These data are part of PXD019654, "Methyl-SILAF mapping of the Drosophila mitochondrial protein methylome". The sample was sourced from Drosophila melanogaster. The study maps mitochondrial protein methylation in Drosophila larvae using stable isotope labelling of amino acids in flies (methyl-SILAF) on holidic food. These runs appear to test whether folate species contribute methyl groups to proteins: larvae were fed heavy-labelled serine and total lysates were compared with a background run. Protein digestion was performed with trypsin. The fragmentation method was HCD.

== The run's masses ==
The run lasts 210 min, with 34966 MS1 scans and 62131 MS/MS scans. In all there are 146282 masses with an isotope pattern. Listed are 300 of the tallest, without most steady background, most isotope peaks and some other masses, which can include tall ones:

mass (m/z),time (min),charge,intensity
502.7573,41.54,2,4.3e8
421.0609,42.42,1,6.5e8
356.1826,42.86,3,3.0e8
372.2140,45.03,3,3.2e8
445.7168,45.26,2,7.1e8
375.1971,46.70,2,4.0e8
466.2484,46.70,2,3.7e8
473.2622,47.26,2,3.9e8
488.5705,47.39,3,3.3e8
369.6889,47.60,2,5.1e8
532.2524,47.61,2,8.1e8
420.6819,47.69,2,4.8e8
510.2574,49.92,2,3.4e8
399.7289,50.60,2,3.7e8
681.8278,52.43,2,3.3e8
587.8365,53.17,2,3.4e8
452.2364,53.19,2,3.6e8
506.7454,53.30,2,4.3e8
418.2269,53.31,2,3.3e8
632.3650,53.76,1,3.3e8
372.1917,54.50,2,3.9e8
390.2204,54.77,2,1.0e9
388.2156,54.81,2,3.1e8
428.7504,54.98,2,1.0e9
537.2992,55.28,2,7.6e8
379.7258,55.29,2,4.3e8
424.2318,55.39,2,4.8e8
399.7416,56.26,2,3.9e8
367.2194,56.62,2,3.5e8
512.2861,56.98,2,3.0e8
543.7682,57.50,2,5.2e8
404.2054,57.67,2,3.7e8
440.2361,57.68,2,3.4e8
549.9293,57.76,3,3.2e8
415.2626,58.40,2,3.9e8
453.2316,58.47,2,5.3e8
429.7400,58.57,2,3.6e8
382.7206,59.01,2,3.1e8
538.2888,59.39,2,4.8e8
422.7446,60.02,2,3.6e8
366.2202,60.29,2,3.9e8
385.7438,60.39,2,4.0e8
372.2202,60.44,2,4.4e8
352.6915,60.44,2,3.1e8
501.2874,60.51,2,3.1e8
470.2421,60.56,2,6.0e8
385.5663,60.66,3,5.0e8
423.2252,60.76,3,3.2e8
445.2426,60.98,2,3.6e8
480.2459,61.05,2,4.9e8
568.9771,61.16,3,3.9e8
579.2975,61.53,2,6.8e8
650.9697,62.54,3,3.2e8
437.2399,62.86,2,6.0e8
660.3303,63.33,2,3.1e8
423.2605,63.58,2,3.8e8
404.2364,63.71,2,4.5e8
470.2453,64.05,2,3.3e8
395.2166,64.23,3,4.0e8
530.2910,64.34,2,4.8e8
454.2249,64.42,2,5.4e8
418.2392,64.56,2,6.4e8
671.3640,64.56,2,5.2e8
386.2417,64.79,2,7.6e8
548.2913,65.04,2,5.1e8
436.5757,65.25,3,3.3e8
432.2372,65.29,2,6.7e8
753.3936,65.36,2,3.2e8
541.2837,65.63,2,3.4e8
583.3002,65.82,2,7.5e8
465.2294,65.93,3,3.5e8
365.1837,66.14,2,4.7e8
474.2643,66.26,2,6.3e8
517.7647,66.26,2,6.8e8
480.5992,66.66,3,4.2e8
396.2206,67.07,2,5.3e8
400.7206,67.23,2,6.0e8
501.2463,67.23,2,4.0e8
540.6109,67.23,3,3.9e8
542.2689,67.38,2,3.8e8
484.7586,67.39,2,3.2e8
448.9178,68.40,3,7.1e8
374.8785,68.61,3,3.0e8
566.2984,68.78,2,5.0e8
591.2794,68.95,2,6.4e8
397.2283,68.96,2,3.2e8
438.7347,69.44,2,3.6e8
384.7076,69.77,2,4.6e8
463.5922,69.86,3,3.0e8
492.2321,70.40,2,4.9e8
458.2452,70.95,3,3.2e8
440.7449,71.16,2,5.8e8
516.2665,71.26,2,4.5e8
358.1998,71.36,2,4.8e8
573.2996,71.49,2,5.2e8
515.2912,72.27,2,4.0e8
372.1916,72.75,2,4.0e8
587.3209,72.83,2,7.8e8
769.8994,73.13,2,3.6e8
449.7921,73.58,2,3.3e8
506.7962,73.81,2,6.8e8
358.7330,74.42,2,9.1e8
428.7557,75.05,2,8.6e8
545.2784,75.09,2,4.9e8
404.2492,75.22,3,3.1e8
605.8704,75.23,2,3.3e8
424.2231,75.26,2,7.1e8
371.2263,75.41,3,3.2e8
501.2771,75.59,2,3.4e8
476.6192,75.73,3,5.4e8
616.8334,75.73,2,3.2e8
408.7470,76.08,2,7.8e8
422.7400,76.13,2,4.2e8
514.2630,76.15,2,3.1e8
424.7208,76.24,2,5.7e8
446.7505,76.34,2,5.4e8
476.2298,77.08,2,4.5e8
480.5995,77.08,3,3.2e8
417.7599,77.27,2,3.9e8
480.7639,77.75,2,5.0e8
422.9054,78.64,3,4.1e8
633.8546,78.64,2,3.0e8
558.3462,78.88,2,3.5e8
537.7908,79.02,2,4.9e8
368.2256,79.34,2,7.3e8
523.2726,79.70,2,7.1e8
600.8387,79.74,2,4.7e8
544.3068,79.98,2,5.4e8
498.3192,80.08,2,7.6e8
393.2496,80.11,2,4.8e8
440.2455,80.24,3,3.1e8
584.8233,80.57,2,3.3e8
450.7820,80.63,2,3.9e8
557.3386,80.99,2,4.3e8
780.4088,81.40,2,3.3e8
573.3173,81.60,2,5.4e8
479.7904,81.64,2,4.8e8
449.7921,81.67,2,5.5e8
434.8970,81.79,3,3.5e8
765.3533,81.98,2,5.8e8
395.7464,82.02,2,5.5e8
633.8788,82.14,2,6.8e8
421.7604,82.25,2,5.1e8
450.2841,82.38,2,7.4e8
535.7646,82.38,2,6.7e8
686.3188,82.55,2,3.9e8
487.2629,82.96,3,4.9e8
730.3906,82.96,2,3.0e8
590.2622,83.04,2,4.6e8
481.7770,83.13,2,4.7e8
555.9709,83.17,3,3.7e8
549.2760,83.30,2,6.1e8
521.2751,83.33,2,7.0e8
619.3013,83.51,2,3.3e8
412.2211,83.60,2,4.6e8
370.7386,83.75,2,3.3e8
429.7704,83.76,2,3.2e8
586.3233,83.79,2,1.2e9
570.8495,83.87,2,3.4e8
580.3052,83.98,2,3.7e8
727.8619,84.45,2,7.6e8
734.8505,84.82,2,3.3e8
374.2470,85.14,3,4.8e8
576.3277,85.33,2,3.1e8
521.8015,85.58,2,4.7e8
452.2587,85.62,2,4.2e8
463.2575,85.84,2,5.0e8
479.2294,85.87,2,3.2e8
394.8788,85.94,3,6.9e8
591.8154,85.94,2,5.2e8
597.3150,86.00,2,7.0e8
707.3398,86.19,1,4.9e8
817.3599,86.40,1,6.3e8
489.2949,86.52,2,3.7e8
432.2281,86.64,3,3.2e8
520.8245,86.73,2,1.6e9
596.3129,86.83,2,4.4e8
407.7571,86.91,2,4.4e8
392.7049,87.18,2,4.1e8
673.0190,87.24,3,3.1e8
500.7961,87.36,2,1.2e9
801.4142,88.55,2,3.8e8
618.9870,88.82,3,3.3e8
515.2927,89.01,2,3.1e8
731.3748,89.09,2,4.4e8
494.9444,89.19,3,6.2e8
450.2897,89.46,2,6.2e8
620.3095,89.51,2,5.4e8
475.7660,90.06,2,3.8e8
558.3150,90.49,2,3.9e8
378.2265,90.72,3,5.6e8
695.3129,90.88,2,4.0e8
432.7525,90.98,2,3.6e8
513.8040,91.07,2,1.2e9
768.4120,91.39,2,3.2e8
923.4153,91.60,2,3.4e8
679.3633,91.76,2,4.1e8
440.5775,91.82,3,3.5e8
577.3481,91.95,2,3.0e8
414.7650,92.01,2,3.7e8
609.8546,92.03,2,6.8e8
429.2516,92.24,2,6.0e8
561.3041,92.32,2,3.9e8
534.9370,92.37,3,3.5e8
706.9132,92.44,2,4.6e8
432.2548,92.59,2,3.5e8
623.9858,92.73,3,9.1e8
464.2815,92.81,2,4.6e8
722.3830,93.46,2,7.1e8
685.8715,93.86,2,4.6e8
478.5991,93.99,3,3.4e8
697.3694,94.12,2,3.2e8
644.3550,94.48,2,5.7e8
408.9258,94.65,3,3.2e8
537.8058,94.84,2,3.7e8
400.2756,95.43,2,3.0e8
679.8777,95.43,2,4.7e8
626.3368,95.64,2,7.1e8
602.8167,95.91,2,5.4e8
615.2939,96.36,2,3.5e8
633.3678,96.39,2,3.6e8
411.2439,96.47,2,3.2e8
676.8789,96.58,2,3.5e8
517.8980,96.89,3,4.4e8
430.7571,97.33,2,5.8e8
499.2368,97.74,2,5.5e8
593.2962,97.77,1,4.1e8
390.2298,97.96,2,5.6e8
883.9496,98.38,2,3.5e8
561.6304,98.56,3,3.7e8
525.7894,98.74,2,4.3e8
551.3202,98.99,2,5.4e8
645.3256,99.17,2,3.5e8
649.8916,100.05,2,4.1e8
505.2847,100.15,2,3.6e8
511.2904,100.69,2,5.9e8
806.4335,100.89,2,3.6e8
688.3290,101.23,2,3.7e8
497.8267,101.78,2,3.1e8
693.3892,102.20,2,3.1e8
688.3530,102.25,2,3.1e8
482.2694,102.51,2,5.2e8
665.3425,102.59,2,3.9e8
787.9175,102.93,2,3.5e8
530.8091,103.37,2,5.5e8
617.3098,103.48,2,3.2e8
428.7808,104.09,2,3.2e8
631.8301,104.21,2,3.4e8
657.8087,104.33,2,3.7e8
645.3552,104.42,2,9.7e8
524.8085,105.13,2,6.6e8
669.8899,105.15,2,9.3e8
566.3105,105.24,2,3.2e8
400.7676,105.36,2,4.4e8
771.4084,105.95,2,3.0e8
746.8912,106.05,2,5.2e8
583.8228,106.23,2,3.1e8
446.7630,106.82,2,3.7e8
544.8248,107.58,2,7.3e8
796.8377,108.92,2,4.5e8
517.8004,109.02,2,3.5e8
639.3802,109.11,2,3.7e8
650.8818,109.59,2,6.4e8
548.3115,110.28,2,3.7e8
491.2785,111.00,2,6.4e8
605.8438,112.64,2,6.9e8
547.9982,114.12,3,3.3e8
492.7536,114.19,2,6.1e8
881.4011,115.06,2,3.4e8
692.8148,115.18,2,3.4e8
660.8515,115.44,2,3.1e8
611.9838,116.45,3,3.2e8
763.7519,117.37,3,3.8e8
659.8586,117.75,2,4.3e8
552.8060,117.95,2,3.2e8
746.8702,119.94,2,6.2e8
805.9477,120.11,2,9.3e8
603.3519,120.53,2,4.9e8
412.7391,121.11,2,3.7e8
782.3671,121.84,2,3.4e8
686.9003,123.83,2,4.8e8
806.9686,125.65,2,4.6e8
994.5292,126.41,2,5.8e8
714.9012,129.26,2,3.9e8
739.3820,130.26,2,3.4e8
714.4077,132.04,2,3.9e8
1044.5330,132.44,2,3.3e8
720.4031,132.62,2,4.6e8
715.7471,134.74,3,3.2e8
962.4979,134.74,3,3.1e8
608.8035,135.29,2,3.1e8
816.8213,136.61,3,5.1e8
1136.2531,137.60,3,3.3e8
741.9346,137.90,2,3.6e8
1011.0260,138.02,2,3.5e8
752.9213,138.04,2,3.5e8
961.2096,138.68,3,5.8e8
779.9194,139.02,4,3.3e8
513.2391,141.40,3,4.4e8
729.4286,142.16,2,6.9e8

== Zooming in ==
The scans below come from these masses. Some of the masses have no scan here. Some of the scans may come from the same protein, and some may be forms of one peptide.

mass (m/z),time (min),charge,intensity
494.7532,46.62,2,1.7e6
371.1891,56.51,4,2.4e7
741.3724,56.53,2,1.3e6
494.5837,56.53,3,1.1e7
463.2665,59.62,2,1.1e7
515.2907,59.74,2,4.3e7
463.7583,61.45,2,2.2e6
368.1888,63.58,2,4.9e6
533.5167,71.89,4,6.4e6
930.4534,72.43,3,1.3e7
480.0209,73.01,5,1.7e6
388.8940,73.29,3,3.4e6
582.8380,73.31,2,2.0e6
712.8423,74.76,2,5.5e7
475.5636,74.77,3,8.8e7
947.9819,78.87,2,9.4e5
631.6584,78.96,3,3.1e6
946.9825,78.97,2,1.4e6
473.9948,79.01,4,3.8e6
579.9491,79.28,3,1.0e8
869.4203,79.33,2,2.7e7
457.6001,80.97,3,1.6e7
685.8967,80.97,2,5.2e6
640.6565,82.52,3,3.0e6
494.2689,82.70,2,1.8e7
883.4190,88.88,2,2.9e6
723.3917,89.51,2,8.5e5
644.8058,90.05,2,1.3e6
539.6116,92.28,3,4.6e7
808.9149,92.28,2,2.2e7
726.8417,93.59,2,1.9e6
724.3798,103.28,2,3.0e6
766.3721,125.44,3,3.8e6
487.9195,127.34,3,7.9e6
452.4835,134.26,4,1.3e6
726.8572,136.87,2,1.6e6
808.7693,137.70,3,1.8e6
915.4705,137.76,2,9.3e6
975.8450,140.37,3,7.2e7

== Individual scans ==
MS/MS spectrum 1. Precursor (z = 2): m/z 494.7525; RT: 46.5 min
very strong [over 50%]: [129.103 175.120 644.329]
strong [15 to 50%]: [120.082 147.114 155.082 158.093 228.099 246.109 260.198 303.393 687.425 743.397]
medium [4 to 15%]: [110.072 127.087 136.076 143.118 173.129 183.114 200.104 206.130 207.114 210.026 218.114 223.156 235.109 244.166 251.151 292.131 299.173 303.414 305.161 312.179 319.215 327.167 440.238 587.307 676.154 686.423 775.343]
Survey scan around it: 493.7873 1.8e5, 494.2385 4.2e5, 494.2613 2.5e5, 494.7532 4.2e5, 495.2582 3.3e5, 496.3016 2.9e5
Peak identities: y1 = 175.12; y2 = 312.18; y3 = 440.24; y4 = 587.31; y5 = 644.33; y6 = 743.40; b3 = 246.11; y1-NH3 = 158.09; b3-H2O = 228.10; b4-H2O = 327.17; a3 = 218.11; immonium H = 110.07; immonium F = 120.08
Peptide: SGTVGFQHR (firm, 99%)

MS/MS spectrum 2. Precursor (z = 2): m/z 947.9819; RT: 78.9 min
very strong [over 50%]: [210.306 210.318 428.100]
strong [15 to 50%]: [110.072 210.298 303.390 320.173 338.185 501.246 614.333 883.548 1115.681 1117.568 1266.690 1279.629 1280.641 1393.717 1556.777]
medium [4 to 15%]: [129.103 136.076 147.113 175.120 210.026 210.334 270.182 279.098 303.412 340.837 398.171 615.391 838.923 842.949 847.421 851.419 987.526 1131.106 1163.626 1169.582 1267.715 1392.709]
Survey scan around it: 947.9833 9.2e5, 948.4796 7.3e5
Peak identities: y1 = 175.12; y5 = 615.39; y8 = 987.53; y10 = 1279.63; y11 = 1392.71; b3 = 338.19; b4 = 501.25; b5 = 614.33; b3-H2O = 320.17; b14-NH3++ = 851.42; immonium H = 110.07; immonium Y = 136.08; y10 M+1 = 1280.64; y11 M+1 = 1393.72
Peptide: SLHYLYEENEKAQIR picked at isotope +2 (fair, 70%); else SLHYLYEEN(deam)EKAQIR picked at isotope +1 (speculative, 15%)
The extra dalton could be deamidation or an isotope peak.

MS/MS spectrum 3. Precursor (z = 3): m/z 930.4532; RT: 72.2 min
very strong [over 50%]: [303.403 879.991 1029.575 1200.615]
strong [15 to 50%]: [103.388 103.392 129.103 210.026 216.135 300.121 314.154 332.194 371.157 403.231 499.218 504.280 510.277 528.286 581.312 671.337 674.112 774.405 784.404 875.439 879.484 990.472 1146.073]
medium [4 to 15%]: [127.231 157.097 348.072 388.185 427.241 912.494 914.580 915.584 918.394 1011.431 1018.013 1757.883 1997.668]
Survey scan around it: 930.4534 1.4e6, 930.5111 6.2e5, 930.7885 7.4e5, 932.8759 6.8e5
Peak identities: y7 = 774.41; y8 = 875.44; y9 = 990.47; y11 = 1200.62; b3 = 300.12; b4 = 371.16; b5 = 499.22; b9 = 918.39; y1-H2O = 129.10; a2 = 157.10
Peptide: SPDAQGQAYPSAEASKPLDTPQTATEK picked at isotope +1 (good, 90%)

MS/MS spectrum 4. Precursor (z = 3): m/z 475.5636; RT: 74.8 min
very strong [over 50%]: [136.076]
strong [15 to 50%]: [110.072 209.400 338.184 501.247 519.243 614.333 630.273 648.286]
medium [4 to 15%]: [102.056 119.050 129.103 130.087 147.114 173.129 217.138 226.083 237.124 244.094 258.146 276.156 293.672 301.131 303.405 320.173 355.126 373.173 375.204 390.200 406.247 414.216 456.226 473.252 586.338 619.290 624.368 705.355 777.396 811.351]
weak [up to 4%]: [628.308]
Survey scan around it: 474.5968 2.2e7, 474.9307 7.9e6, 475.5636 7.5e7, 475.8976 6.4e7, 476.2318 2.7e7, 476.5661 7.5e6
Peak identities: y1 = 147.11; y2 = 276.16; y3 = 390.20; y4 = 519.24; y5 = 648.29; y6 = 811.35; b3 = 338.18; b4 = 501.25; b5 = 614.33; b6 = 777.40; y1-H2O = 129.10; y1-NH3 = 130.09; y2-H2O = 258.15; y3-NH3 = 373.17; y5-H2O = 630.27; b3-H2O = 320.17; a2 = 173.13; a4 = 473.25; a5 = 586.34; internal-EN-H2O = 226.08; internal-EN = 244.09; internal-HY = 301.13; internal-LHY = 414.22; immonium E = 102.06; immonium H = 110.07; immonium Y = 136.08
Peptide: SLHYLYEENEK (firm, 99%)

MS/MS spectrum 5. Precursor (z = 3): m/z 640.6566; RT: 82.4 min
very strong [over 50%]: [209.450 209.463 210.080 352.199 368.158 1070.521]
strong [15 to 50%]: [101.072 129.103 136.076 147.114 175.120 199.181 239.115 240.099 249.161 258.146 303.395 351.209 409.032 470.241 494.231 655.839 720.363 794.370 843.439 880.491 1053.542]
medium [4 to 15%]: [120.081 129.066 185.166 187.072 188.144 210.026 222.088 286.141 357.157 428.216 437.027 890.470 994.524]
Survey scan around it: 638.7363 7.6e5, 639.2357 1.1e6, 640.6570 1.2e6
Peak identities: y1 = 147.11; y12++ = 655.84; y13++ = 720.36; b2 = 240.10; b3 = 368.16; y1-H2O = 129.10; b2-H2O = 222.09; immonium Q = 101.07
Peptide: (pyro)-QQQLEAGEEAHDVLNKK (good, 90%)

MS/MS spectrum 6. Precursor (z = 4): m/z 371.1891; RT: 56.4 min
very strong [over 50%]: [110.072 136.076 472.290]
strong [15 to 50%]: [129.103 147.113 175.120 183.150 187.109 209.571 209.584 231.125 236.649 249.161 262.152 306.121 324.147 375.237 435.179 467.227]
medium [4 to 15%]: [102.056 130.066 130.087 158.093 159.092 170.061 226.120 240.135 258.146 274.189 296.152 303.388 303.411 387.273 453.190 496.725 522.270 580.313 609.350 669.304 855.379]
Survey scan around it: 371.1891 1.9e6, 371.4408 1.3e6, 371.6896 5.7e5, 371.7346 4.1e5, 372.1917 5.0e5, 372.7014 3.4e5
Peak identities: y1 = 175.12; y2 = 262.15; y3 = 375.24; y4 = 472.29; y4++ = 236.65; y5 = 609.35; y8++++ = 258.15; b2 = 324.15; b3 = 453.19; y1-NH3 = 158.09; b3-H2O = 435.18; b6-H2O = 855.38; b7-H2O++ = 496.73; a2 = 296.15; immonium E = 102.06; immonium H = 110.07; immonium Y = 136.08; immonium W = 159.09
Peptide: HWEYEKHPISR (firm, 99%)

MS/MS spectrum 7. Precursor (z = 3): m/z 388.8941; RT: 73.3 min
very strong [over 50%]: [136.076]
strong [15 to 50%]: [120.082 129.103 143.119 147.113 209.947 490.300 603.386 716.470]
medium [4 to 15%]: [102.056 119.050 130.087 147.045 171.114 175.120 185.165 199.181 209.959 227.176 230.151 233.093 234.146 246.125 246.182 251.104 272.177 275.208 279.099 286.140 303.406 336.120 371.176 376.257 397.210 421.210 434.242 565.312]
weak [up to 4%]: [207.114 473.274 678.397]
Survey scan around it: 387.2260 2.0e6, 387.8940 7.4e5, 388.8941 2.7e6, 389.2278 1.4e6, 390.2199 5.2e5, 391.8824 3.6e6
Peak identities: y1 = 147.11; y2 = 275.21; y3 = 376.26; y4 = 490.30; y5 = 603.39; y6 = 716.47; b2 = 279.10; b3 = 336.12; y1-H2O = 129.10; y1-NH3 = 130.09; y4-NH3 = 473.27; a2 = 251.10; internal-GI-CO = 143.12; internal-GI = 171.11; internal-II-CO = 199.18; internal-II = 227.18; internal-TK = 230.15; internal-DGI = 286.14; immonium Y = 136.08
Peptide: YDGIILNTKK (firm, 99%)

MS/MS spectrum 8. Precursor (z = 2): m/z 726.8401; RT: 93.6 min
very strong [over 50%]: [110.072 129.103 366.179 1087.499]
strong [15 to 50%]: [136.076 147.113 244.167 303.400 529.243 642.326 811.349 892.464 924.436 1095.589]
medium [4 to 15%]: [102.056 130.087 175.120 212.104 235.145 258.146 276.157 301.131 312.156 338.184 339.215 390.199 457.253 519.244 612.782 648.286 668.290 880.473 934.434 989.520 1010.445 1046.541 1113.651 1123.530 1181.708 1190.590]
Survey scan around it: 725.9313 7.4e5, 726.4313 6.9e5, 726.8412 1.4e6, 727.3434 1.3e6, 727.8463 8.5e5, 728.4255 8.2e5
Compared with scan 4, this peptide measures about 28.00 Da heavier. Shared peaks include scan 4's y1, y2, y3, y4, y5 and y6. Shifted by that mass: that scan's b3 to 366.18, b4 to 529.24, b5 to 642.33.
Peak identities: y1 = 147.11; y2 = 276.16; y3 = 390.20; y4 = 519.24; y5 = 648.29; y6 = 811.35; y7 = 924.44; y8 = 1087.50; y9++ = 612.78; b3 = 366.18; b4 = 529.24; b5 = 642.33; b7 = 934.43; y1-H2O = 129.10; y1-NH3 = 130.09; y2-H2O = 258.15; a3 = 338.18; internal-HY = 301.13; immonium E = 102.06; immonium H = 110.07; immonium Y = 136.08
Peptide: (fo)-SLHYLYEENEK (good, 85%)

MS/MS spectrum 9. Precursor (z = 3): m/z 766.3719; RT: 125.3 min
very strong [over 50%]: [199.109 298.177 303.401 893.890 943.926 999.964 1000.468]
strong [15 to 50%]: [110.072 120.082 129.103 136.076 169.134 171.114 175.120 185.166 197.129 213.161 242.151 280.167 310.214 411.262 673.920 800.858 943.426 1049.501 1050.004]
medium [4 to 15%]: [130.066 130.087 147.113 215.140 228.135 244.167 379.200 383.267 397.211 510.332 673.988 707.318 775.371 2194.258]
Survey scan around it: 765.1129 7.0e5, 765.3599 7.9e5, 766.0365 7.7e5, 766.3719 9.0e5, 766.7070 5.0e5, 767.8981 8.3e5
Peak identities: y1 = 175.12; y12++ = 800.86; y14++ = 893.89; y15++ = 943.43; y16++ = 999.96; y17++ = 1049.50; b2 = 199.11; b3 = 298.18; b4 = 411.26; b5 = 510.33; b3-H2O = 280.17; a2 = 171.11; a4 = 383.27; internal-PV-CO = 169.13; internal-VL-CO = 185.17; internal-PV = 197.13; internal-VL = 213.16; internal-LN = 228.14; internal-PVL = 310.21; immonium Y = 136.08; y15++ M+1 = 943.93; y16++ M+1 = 1000.47; y17++ M+1 = 1050.00
Peptide: TPVLVGEYLNGEREWMSC(cam)R picked at isotope +1 (good, 90%)

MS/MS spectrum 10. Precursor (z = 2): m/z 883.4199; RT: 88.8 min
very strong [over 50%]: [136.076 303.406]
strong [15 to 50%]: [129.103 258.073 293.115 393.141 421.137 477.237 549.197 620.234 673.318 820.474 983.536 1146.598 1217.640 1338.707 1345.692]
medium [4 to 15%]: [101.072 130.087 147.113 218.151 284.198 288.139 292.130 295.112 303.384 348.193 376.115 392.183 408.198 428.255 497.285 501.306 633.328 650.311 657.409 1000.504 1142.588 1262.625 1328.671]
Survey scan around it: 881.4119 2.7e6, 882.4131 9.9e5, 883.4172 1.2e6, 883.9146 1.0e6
Peak identities: y1 = 147.11; y2 = 218.15; y5 = 501.31; y6 = 657.41; y7 = 820.47; y8 = 983.54; y9 = 1146.60; y10 = 1217.64; y11 = 1345.69; b2 = 258.07; b3 = 421.14; b4 = 549.20; b5 = 620.23; y1-H2O = 129.10; y1-NH3 = 130.09; y11-NH3 = 1328.67; a3 = 393.14; internal-YQ = 292.13; immonium Q = 101.07; immonium Y = 136.08
Peptide: (fo)-NDYQAYYYRPSVAK (good, 90%)

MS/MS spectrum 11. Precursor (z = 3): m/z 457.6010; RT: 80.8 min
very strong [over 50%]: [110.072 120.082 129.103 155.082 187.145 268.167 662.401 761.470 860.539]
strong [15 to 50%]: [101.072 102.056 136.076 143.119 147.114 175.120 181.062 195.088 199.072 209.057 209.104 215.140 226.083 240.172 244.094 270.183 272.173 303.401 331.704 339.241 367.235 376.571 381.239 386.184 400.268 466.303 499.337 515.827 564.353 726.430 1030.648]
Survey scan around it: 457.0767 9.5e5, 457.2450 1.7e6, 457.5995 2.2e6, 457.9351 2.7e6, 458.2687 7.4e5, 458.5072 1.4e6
Peak identities: y1 = 175.12; y2 = 272.17; y3 = 400.27; y4 = 499.34; y5 = 662.40; y5++ = 331.70; y6 = 761.47; y6++ = 381.24; y7 = 860.54; y9 = 1030.65; y9++ = 515.83; y10++ = 564.35; y10+++ = 376.57; b2 = 244.09; b2-H2O = 226.08; a1 = 102.06; internal-PG = 155.08; internal-PGI = 268.17; internal-GIV = 270.18; internal-PGIV = 367.24; internal-PGIVV = 466.30; immonium Y = 136.08
Peptide: ENPGIVVYVKPR (firm, 99%)

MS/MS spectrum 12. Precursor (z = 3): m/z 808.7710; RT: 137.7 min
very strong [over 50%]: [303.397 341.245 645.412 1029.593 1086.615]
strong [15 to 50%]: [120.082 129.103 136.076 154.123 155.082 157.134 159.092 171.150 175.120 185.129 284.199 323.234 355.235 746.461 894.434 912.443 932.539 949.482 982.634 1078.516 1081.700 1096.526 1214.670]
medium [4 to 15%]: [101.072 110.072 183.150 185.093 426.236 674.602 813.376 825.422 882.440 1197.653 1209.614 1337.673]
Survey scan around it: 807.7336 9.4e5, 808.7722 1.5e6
Peak identities: y1 = 175.12; y5 = 645.41; y6 = 746.46; y7 = 932.54; y8 = 1029.59; y9 = 1086.62; y10 = 1214.67; b6 = 813.38; b7 = 912.44; b9 = 1096.53; b10 = 1209.61; b11 = 1337.67; y10-NH3 = 1197.65; b7-H2O = 894.43; b9-H2O = 1078.52; internal-GP = 155.08; internal-PS = 185.09; internal-PSIQ = 426.24; immonium Q = 101.07; immonium H = 110.07; immonium F = 120.08; immonium W = 159.09
Peptide: KMWHTEVPSIQGPWTPFLLR picked at isotope +1 (firm, 99%)

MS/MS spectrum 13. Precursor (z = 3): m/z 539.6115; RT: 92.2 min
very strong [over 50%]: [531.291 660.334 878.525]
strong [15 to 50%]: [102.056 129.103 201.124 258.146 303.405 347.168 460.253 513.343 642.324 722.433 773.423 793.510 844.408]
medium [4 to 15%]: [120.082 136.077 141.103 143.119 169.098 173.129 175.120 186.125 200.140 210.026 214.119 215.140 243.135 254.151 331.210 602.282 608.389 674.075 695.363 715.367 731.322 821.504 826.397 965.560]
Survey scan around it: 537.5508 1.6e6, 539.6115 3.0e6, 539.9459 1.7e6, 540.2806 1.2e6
Peak identities: y3 = 347.17; y4 = 460.25; y5 = 531.29; y6 = 660.33; y7 = 773.42; b2 = 201.12; b7 = 715.37; b8 = 844.41; y6-H2O = 642.32; b8-H2O = 826.40; a2 = 173.13; internal-EL-CO = 215.14; internal-EL = 243.14; internal-KE = 258.15; immonium E = 102.06
Peptide: ISKEAADELEALRGD (firm, 99%)

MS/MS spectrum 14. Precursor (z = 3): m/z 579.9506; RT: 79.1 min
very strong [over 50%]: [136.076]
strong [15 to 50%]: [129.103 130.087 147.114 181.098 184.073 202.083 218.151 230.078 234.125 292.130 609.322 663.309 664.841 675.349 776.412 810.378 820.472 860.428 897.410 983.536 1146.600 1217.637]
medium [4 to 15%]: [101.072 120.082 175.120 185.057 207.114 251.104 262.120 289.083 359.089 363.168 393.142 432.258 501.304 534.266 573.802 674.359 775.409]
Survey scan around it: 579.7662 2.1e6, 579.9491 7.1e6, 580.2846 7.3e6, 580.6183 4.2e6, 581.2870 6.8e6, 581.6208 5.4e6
Against scan 10, the neutral mass is about 28.00 Da lighter. The peaks in common include scan 10's y1, y2, y5, y7, y8, y9 and y10. Moved by the same mass: that scan's b2 to 230.08, b3 to 393.14.
Peak identities: y1 = 147.11; y2 = 218.15; y5 = 501.30; y7 = 820.47; y8 = 983.54; y9 = 1146.60; y9++ = 573.80; y10 = 1217.64; y10++ = 609.32; b2 = 230.08; b3 = 393.14; y1-H2O = 129.10; y1-NH3 = 130.09; y11-NH3++ = 664.84; a2 = 202.08; internal-YQ = 292.13; internal-YQA = 363.17; immonium Q = 101.07; immonium Y = 136.08
Peptide: NDYQAYYYRPSVAK (firm, 99%)

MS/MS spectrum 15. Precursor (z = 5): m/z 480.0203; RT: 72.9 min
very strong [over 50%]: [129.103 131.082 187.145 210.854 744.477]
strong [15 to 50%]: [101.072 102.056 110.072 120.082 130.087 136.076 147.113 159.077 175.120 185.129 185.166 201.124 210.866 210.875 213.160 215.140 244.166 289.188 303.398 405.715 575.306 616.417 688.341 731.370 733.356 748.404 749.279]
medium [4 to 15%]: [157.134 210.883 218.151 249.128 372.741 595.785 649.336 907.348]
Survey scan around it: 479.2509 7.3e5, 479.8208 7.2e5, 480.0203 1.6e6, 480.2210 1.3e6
Peak identities: y1 = 147.11; y2 = 218.15; y3 = 289.19; y6 = 688.34; y10++ = 595.79; b2 = 159.08; b8 = 907.35; y1-H2O = 129.10; y1-NH3 = 130.09; y2-NH3 = 201.12; a2 = 131.08; immonium Q = 101.07; immonium E = 102.06; immonium H = 110.07; immonium F = 120.08; immonium Y = 136.08
Peptide: SAC(cam)KDESEIGQTYTHHFDAAK picked at isotope +1 (good, 90%)

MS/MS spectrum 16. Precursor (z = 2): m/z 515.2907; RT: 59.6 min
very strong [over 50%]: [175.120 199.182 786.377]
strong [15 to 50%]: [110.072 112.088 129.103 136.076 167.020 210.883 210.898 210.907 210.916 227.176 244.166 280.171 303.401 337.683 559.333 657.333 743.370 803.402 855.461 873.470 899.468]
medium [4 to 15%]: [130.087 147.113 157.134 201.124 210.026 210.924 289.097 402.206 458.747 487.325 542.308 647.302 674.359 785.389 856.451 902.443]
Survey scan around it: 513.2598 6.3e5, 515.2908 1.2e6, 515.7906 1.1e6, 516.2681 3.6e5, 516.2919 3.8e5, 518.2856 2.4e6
Peak identities: y1 = 175.12; y4 = 559.33; y4++ = 280.17; y5 = 674.36; y5++ = 337.68; y6 = 803.40; y6++ = 402.21; y7++ = 458.75; b2 = 227.18; b7 = 855.46; y4-NH3 = 542.31; y5-NH3 = 657.33; y6-H2O = 785.39; y6-NH3 = 786.38; y7-NH3 = 899.47; a2 = 199.18; immonium R-NH3 = 112.09
Peptide: LLEDEVRR (firm, 98%)

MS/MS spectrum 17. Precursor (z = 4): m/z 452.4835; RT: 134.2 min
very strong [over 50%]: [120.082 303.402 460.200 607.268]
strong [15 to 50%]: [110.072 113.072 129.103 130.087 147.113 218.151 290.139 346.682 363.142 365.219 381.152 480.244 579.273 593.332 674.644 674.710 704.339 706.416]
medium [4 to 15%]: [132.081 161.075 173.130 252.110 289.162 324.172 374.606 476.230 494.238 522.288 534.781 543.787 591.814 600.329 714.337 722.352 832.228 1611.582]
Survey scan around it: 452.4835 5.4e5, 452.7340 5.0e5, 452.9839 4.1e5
Peak identities: y1 = 147.11; y2 = 218.15; y3 = 365.22; y4 = 480.24; y5 = 593.33; y6 = 706.42; y9++ = 543.79; y10++ = 600.33; b4 = 460.20; b5 = 607.27; y1-H2O = 129.10; y1-NH3 = 130.09; y9-H2O++ = 534.78; y10-NH3++ = 591.81; a2 = 161.08; a5 = 579.27; internal-NH = 252.11; internal-ENH-H2O = 363.14; internal-ENH = 381.15; internal-IENH = 494.24; immonium H = 110.07; immonium F = 120.08
Peptide: GMRDFIENHLLDFAK picked at isotope +1 (firm, 99%)

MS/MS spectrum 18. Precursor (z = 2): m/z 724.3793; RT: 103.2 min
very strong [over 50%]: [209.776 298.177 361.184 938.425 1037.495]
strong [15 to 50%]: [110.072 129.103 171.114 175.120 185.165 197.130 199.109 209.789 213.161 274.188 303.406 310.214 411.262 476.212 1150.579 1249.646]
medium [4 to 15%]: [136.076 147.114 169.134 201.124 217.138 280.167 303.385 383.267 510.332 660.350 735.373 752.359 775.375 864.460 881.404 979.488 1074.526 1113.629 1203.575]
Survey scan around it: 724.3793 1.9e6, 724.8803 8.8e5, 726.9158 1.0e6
Peak identities: y1 = 175.12; y3 = 361.18; y4 = 476.21; y6 = 752.36; y7 = 881.40; y8 = 938.43; y9 = 1037.50; y10 = 1150.58; y11 = 1249.65; b2 = 199.11; b3 = 298.18; b4 = 411.26; b5 = 510.33; b3-H2O = 280.17; a2 = 171.11; a4 = 383.27; internal-PV-CO = 169.13; internal-VL-CO = 185.17; internal-PV = 197.13; internal-VL = 213.16; internal-PVL = 310.21; immonium Y = 136.08
Peptide: TPVLVGEYLN(deam)GER (firm, 99%)

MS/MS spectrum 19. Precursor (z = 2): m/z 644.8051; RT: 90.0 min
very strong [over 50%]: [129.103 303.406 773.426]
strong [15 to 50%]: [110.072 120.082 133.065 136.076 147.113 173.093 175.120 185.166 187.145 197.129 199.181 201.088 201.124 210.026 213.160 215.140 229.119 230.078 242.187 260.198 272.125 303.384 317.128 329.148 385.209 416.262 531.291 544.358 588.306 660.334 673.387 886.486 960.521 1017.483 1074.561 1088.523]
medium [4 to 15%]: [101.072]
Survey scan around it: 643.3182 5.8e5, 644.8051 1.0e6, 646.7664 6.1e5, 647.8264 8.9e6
Compared with scan 13, the neutral mass is about 328.22 Da lighter. Recurring here: scan 13's y5, y6 and y7.
Peak identities: y5 = 531.29; y6 = 660.33; y7 = 773.43; y9 = 1017.48; y10 = 1088.52; b2 = 201.09; b3 = 272.13; a2 = 173.09
Peptide: EAADELEALRGD (good, 90%)

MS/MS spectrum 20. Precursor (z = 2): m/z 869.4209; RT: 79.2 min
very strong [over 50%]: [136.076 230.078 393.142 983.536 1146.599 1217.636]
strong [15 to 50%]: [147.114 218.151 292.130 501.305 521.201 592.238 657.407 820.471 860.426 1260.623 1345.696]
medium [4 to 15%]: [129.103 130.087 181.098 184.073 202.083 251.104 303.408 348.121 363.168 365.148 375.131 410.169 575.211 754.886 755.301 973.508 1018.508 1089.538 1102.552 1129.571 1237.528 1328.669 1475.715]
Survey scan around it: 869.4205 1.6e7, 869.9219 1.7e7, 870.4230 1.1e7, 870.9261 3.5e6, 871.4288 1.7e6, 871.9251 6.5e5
The same neutral mass as scan 14, at another charge and at about the same time. The peaks in common include scan 14's b3, y1, y2, y5, y7, y8, y9 and y10.
Peak identities: y1 = 147.11; y2 = 218.15; y5 = 501.31; y6 = 657.41; y7 = 820.47; y8 = 983.54; y9 = 1146.60; y10 = 1217.64; y11 = 1345.70; y12++ = 754.89; b2 = 230.08; b3 = 393.14; b4 = 521.20; b5 = 592.24; b6 = 755.30; b9 = 1237.53; y1-H2O = 129.10; y1-NH3 = 130.09; y9-NH3 = 1129.57; y11-NH3 = 1328.67; b3-H2O = 375.13; b5-NH3 = 575.21; a2 = 202.08; a3 = 365.15; internal-YQ = 292.13; internal-YQA = 363.17; immonium Y = 136.08
Peptide: NDYQAYYYRPSVAK (firm, 99%)

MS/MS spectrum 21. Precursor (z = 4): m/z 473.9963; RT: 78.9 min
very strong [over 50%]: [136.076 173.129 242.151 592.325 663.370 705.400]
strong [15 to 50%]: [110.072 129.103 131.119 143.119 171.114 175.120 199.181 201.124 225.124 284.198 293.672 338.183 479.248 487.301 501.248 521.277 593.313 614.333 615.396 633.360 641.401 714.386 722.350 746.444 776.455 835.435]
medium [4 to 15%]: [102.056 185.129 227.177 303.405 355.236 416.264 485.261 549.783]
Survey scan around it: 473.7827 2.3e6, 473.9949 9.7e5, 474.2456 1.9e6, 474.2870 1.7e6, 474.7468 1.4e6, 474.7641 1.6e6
Relative to scan 4, the neutral mass is about 468.29 Da heavier. The peaks in common include that scan's b3, b4 and b5. Shifted by that mass: that scan's y1 to 615.40 (y5 here).
Peak identities: y1 = 175.12; y3 = 416.26; y4 = 487.30; y5 = 615.40; b2 = 201.12; b3 = 338.18; b4 = 501.25; b5 = 614.33; y8-H2O++ = 485.26; y9-H2O++ = 549.78; a2 = 173.13; immonium E = 102.06; immonium H = 110.07; immonium Y = 136.08
Peptide: SLHYLYEENEKAQIR (firm, 99%)

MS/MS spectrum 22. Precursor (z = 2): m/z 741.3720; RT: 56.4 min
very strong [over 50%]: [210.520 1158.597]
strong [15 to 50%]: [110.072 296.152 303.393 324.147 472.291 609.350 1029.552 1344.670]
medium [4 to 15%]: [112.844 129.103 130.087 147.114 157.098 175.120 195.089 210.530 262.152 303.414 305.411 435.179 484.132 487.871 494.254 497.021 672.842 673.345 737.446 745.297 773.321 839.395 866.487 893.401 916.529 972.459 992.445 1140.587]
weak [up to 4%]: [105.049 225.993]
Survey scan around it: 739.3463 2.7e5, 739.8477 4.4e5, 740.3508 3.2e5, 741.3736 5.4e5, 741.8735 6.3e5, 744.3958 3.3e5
The same neutral mass as scan 6, in a different charge state and at about the same time. The peaks in common include that scan's b2, y1, y2, y4 and y5.
Peak identities: y1 = 175.12; y2 = 262.15; y4 = 472.29; y5 = 609.35; y6 = 737.45; y7 = 866.49; y8 = 1029.55; y9 = 1158.60; y10 = 1344.67; y10++ = 672.84; b2 = 324.15; b5 = 745.30; y9-H2O = 1140.59; b3-H2O = 435.18; b7-H2O = 992.45; a2 = 296.15; immonium H = 110.07; y10++ M+1 = 673.35
Peptide: HWEYEKHPISR (firm, 99%)

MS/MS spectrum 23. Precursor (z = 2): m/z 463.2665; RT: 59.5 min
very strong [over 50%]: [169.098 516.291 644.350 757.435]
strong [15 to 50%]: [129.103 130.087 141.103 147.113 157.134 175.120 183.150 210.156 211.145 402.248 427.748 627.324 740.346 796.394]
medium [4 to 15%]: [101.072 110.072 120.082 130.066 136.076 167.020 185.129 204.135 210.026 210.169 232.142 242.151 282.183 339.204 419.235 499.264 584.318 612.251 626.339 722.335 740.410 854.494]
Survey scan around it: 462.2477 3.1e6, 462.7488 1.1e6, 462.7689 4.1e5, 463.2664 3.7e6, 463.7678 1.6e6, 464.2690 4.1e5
Peak identities: y1 = 175.12; y2 = 232.14; y4 = 402.25; y5 = 516.29; y6 = 644.35; y7 = 757.44; y8 = 854.49; y8++ = 427.75; b2 = 169.10; b3 = 282.18; y5-NH3 = 499.26; y6-NH3 = 627.32; y7-NH3 = 740.41; y8-NH3++ = 419.24; a2 = 141.10; internal-PL-CO = 183.15; internal-PL = 211.15; internal-LQ = 242.15; internal-PLQ = 339.20; immonium Q = 101.07
Peptide: APLQNGLGR (firm, 99%)

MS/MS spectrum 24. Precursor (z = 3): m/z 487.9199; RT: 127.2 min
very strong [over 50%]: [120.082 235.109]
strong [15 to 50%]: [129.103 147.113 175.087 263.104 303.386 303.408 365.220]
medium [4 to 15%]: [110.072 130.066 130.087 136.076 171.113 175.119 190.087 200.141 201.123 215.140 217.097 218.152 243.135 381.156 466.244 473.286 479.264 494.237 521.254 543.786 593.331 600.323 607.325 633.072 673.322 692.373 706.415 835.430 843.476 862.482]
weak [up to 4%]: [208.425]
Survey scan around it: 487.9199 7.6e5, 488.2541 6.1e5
Peak identities: y1 = 147.11; y2 = 218.15; y3 = 365.22; y5 = 593.33; y6 = 706.42; y7 = 843.48; y8++ = 479.26; y9++ = 543.79; y10++ = 600.32; b2 = 263.10; y1-H2O = 129.10; y1-NH3 = 130.09; y2-H2O = 200.14; y2-NH3 = 201.12; a2 = 235.11; internal-IE-CO = 215.14; internal-IE = 243.14; internal-ENH = 381.16; internal-IENH = 494.24; immonium H = 110.07; immonium F = 120.08
Peptide: DFIENHLLDFAK (firm, 99%)

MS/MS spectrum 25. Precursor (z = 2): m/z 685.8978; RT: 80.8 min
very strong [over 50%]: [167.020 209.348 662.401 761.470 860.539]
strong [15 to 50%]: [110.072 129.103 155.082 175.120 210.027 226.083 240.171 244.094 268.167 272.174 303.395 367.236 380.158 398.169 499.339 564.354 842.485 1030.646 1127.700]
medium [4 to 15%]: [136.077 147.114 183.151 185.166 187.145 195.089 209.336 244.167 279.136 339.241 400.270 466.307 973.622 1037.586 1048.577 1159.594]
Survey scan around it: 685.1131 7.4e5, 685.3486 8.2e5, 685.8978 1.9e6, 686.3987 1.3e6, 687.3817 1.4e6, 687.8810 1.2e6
The same neutral mass as scan 11, at another charge and at about the same time. Recurring here: scan 11's y2, y3, y4, y5, y6, y7, y9 and y10++.
Peak identities: y1 = 175.12; y2 = 272.17; y3 = 400.27; y4 = 499.34; y5 = 662.40; y6 = 761.47; y7 = 860.54; y8 = 973.62; y9 = 1030.65; y10 = 1127.70; y10++ = 564.35; b2 = 244.09; b4 = 398.17; b2-H2O = 226.08; b4-H2O = 380.16; internal-PG = 155.08; internal-PGI = 268.17; internal-PGIV = 367.24; internal-PGIVV = 466.31; immonium Y = 136.08
Peptide: ENPGIVVYVKPR (firm, 99%)

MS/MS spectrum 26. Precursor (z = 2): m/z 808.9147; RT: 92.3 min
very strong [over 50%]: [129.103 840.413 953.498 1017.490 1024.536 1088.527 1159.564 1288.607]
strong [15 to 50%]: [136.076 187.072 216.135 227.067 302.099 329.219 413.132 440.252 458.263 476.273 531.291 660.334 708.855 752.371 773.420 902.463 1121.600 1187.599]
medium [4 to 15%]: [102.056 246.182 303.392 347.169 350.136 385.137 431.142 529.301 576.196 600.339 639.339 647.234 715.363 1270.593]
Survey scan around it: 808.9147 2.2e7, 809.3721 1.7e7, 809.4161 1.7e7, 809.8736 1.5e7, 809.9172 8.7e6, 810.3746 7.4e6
The same neutral mass as scan 13, in a different charge state and at about the same time. Shared peaks include scan 13's b7, y3, y5, y6 and y7.
Peak identities: y3 = 347.17; y5 = 531.29; y6 = 660.33; y7 = 773.42; y8 = 902.46; y9 = 1017.49; y10 = 1088.53; y11 = 1159.56; y12 = 1288.61; y13++ = 708.86; y14++ = 752.37; b3 = 329.22; b4 = 458.26; b5 = 529.30; b6 = 600.34; b7 = 715.36; y12-H2O = 1270.59; b4-H2O = 440.25; internal-AD = 187.07; internal-SK = 216.14; immonium E = 102.06
Peptide: ISKEAADELEALRGD (firm, 99%)
Probably co-isolated: ENGEYALSNYTEVK (2+), giving y2 = 246.18; y4 = 476.27; y5 = 639.34; y7 = 840.41; y8 = 953.50; y9 = 1024.54; y10 = 1187.60

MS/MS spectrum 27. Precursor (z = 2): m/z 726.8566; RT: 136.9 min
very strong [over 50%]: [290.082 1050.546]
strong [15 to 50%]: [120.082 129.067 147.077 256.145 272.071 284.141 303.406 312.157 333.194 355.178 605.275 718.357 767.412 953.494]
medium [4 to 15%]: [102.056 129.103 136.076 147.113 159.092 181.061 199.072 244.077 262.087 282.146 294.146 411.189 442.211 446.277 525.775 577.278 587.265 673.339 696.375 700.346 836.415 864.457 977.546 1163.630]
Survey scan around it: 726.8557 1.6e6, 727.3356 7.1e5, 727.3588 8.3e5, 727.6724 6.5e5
Peak identities: y1 = 147.11; y2 = 333.19; y3 = 446.28; y5 = 696.38; y6 = 767.41; y7 = 953.49; y8 = 1050.55; y8++ = 525.78; y9 = 1163.63; b2 = 290.08; y1-H2O = 129.10; b2-H2O = 272.07; a1 = 102.06; a2 = 262.09; internal-PW-CO = 256.15; internal-PW = 284.14; internal-PWA = 355.18; internal-PWAS = 442.21; internal-PWASY = 605.28; internal-PWASYI = 718.36; immonium Y = 136.08; immonium W = 159.09
Peptide: EC(cam)IPWASYIWK (firm, 99%)

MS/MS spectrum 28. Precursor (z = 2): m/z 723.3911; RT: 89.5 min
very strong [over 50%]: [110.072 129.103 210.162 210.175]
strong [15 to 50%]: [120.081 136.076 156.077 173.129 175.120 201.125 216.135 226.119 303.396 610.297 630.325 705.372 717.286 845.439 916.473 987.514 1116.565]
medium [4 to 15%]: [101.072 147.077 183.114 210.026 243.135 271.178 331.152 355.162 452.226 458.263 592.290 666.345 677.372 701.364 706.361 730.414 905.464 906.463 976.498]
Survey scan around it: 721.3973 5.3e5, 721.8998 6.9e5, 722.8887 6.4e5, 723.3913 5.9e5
Peak identities: y1 = 175.12; y6 = 730.41; y7 = 845.44; y8 = 916.47; y9 = 987.51; y10 = 1116.57; y12++ = 666.35; b2 = 201.13; b4 = 458.26; y2-NH3 = 271.18; b2-H2O = 183.11; a2 = 173.13
Peptide: ISKEAADELEALR picked at isotope +1 (firm, 99%)

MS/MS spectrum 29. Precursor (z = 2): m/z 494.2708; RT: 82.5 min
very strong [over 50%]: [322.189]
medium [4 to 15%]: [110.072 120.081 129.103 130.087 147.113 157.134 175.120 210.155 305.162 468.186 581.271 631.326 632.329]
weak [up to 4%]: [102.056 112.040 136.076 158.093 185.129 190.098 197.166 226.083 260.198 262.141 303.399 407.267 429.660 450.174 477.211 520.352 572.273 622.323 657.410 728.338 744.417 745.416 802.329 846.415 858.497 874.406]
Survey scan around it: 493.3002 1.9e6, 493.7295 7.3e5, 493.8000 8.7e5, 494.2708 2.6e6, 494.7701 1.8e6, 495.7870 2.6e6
Peak identities: y1 = 147.11; y2 = 260.20; y3 = 407.27; y4 = 520.35; y5 = 657.41; b4 = 468.19; b5 = 581.27; b6 = 728.34; y1-H2O = 129.10; y1-NH3 = 130.09; b2-H2O = 226.08; b4-H2O = 450.17; a1 = 102.06; immonium H = 110.07; immonium F = 120.08
Peptide: (ac)-SNSHLFLK (firm, 99%)

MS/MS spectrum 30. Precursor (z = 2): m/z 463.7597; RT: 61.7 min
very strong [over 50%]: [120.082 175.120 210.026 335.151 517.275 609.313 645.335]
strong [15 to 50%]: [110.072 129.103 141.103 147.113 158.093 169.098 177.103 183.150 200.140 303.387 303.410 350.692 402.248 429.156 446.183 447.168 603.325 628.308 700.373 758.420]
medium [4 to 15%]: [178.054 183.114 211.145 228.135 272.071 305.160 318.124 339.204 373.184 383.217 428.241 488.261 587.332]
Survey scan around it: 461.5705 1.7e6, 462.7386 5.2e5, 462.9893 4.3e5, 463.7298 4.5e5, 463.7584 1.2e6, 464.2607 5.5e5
Compared with scan 23, this peptide measures about 0.99 Da heavier. Recurring here: that scan's b2, y1 and y4. Shifted by that mass, divided by the ion's charge: scan 23's y5 to 517.28, y6 to 645.34, y7 to 758.42, y8++ to 428.24.
Peak identities: y1 = 175.12; y4 = 402.25; y5 = 517.28; y6 = 645.34; y7 = 758.42; y8++ = 428.24; b2 = 169.10; y1-NH3 = 158.09; y6-NH3 = 628.31; a2 = 141.10; internal-GLG = 228.14; internal-PLQ = 339.20
Peptide: APLQN(deam)GLGR (firm, 99%)

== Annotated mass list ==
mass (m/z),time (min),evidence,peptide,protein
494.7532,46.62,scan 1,SGTVGFQHR,RpL11
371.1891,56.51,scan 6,HWEYEKHPISR,ND-SGDH
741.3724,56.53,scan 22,HWEYEKHPISR,ND-SGDH
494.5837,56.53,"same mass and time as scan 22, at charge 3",HWEYEKHPISR,ND-SGDH
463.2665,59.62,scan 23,APLQNGLGR,mRpL43
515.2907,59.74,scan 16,LLEDEVRR,ND-SGDH
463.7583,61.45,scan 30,APLQN(deam)GLGR,mRpL43
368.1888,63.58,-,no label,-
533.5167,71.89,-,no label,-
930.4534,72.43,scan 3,SPDAQGQAYPSAEASKPLDTPQTATEK picked at isotope +1,mRpL43
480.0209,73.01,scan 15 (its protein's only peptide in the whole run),SAC(cam)KDESEIGQTYTHHFDAAK picked at isotope +1,LP18243p (A9UNH3) (rests on one peptide)
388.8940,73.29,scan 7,YDGIILNTKK,RpL11
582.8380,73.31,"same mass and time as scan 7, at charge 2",YDGIILNTKK,RpL11
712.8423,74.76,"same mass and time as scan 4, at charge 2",SLHYLYEENEK,ND-SGDH
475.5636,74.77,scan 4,SLHYLYEENEK,ND-SGDH
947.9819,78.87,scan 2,SLHYLYEENEKAQIR picked at isotope +2 (uncertain),ND-SGDH
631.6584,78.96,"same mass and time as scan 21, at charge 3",SLHYLYEENEKAQIR,ND-SGDH
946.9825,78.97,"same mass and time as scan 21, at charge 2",SLHYLYEENEKAQIR,ND-SGDH
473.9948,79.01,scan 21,SLHYLYEENEKAQIR,ND-SGDH
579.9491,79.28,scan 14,NDYQAYYYRPSVAK,ND-SGDH
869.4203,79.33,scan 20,NDYQAYYYRPSVAK,ND-SGDH
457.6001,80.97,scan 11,ENPGIVVYVKPR,mRpL43
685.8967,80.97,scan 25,ENPGIVVYVKPR,mRpL43
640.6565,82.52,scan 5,(pyro)-QQQLEAGEEAHDVLNKK,mRpL43
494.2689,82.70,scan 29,(ac)-SNSHLFLK,mRpL43
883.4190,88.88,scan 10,(fo)-NDYQAYYYRPSVAK,ND-SGDH
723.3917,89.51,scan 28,ISKEAADELEALR picked at isotope +1,ND-SGDH
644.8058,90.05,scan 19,EAADELEALRGD,ND-SGDH
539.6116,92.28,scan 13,ISKEAADELEALRGD,ND-SGDH
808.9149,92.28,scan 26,ISKEAADELEALRGD,ND-SGDH
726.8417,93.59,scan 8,(fo)-SLHYLYEENEK,ND-SGDH
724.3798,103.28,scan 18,TPVLVGEYLN(deam)GER,mRpL43
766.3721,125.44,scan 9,TPVLVGEYLNGEREWMSC(cam)R picked at isotope +1,mRpL43
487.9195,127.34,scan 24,DFIENHLLDFAK,mRpL43
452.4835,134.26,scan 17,GMRDFIENHLLDFAK picked at isotope +1,mRpL43
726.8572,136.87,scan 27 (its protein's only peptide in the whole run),EC(cam)IPWASYIWK,LP18243p (A9UNH3) (rests on one peptide)
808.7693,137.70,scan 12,KMWHTEVPSIQGPWTPFLLR picked at isotope +1,mRpL43
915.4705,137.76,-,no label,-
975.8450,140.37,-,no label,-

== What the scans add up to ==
- Scans 1 and 7: 2 peptides of Large ribosomal subunit protein uL5 (RpL11, P46222). These scans cover residues 153-161 and 175-184 of its 184 residues.
- Scans 2, 4, 6, 8, 10, 13, 14, 16, 19, 20, 21, 22, 26 and 28: 8 peptides of NADH dehydrogenase [ubiquinone] 1 beta subcomplex subunit 5, mitochondrial (ND-SGDH, Q9VTU2). These scans cover residues 100-110, 127-149, 155-168 and 172-186 of its 186 residues.
- Scans 3, 5, 9, 11, 12, 17, 18, 23, 24, 25, 29 and 30: 10 peptides of Large ribosomal subunit protein mL43 (mRpL43, Q9W1L1). These scans cover residues 2-9, 15-23, 44-70, 74-92, 120-166 and 173-189 of its 192 residues.
- Scans 15 and 27: 2 peptides of LP18243p (A9UNH3). These scans cover residues 36-56 and 84-94 of its 103 residues.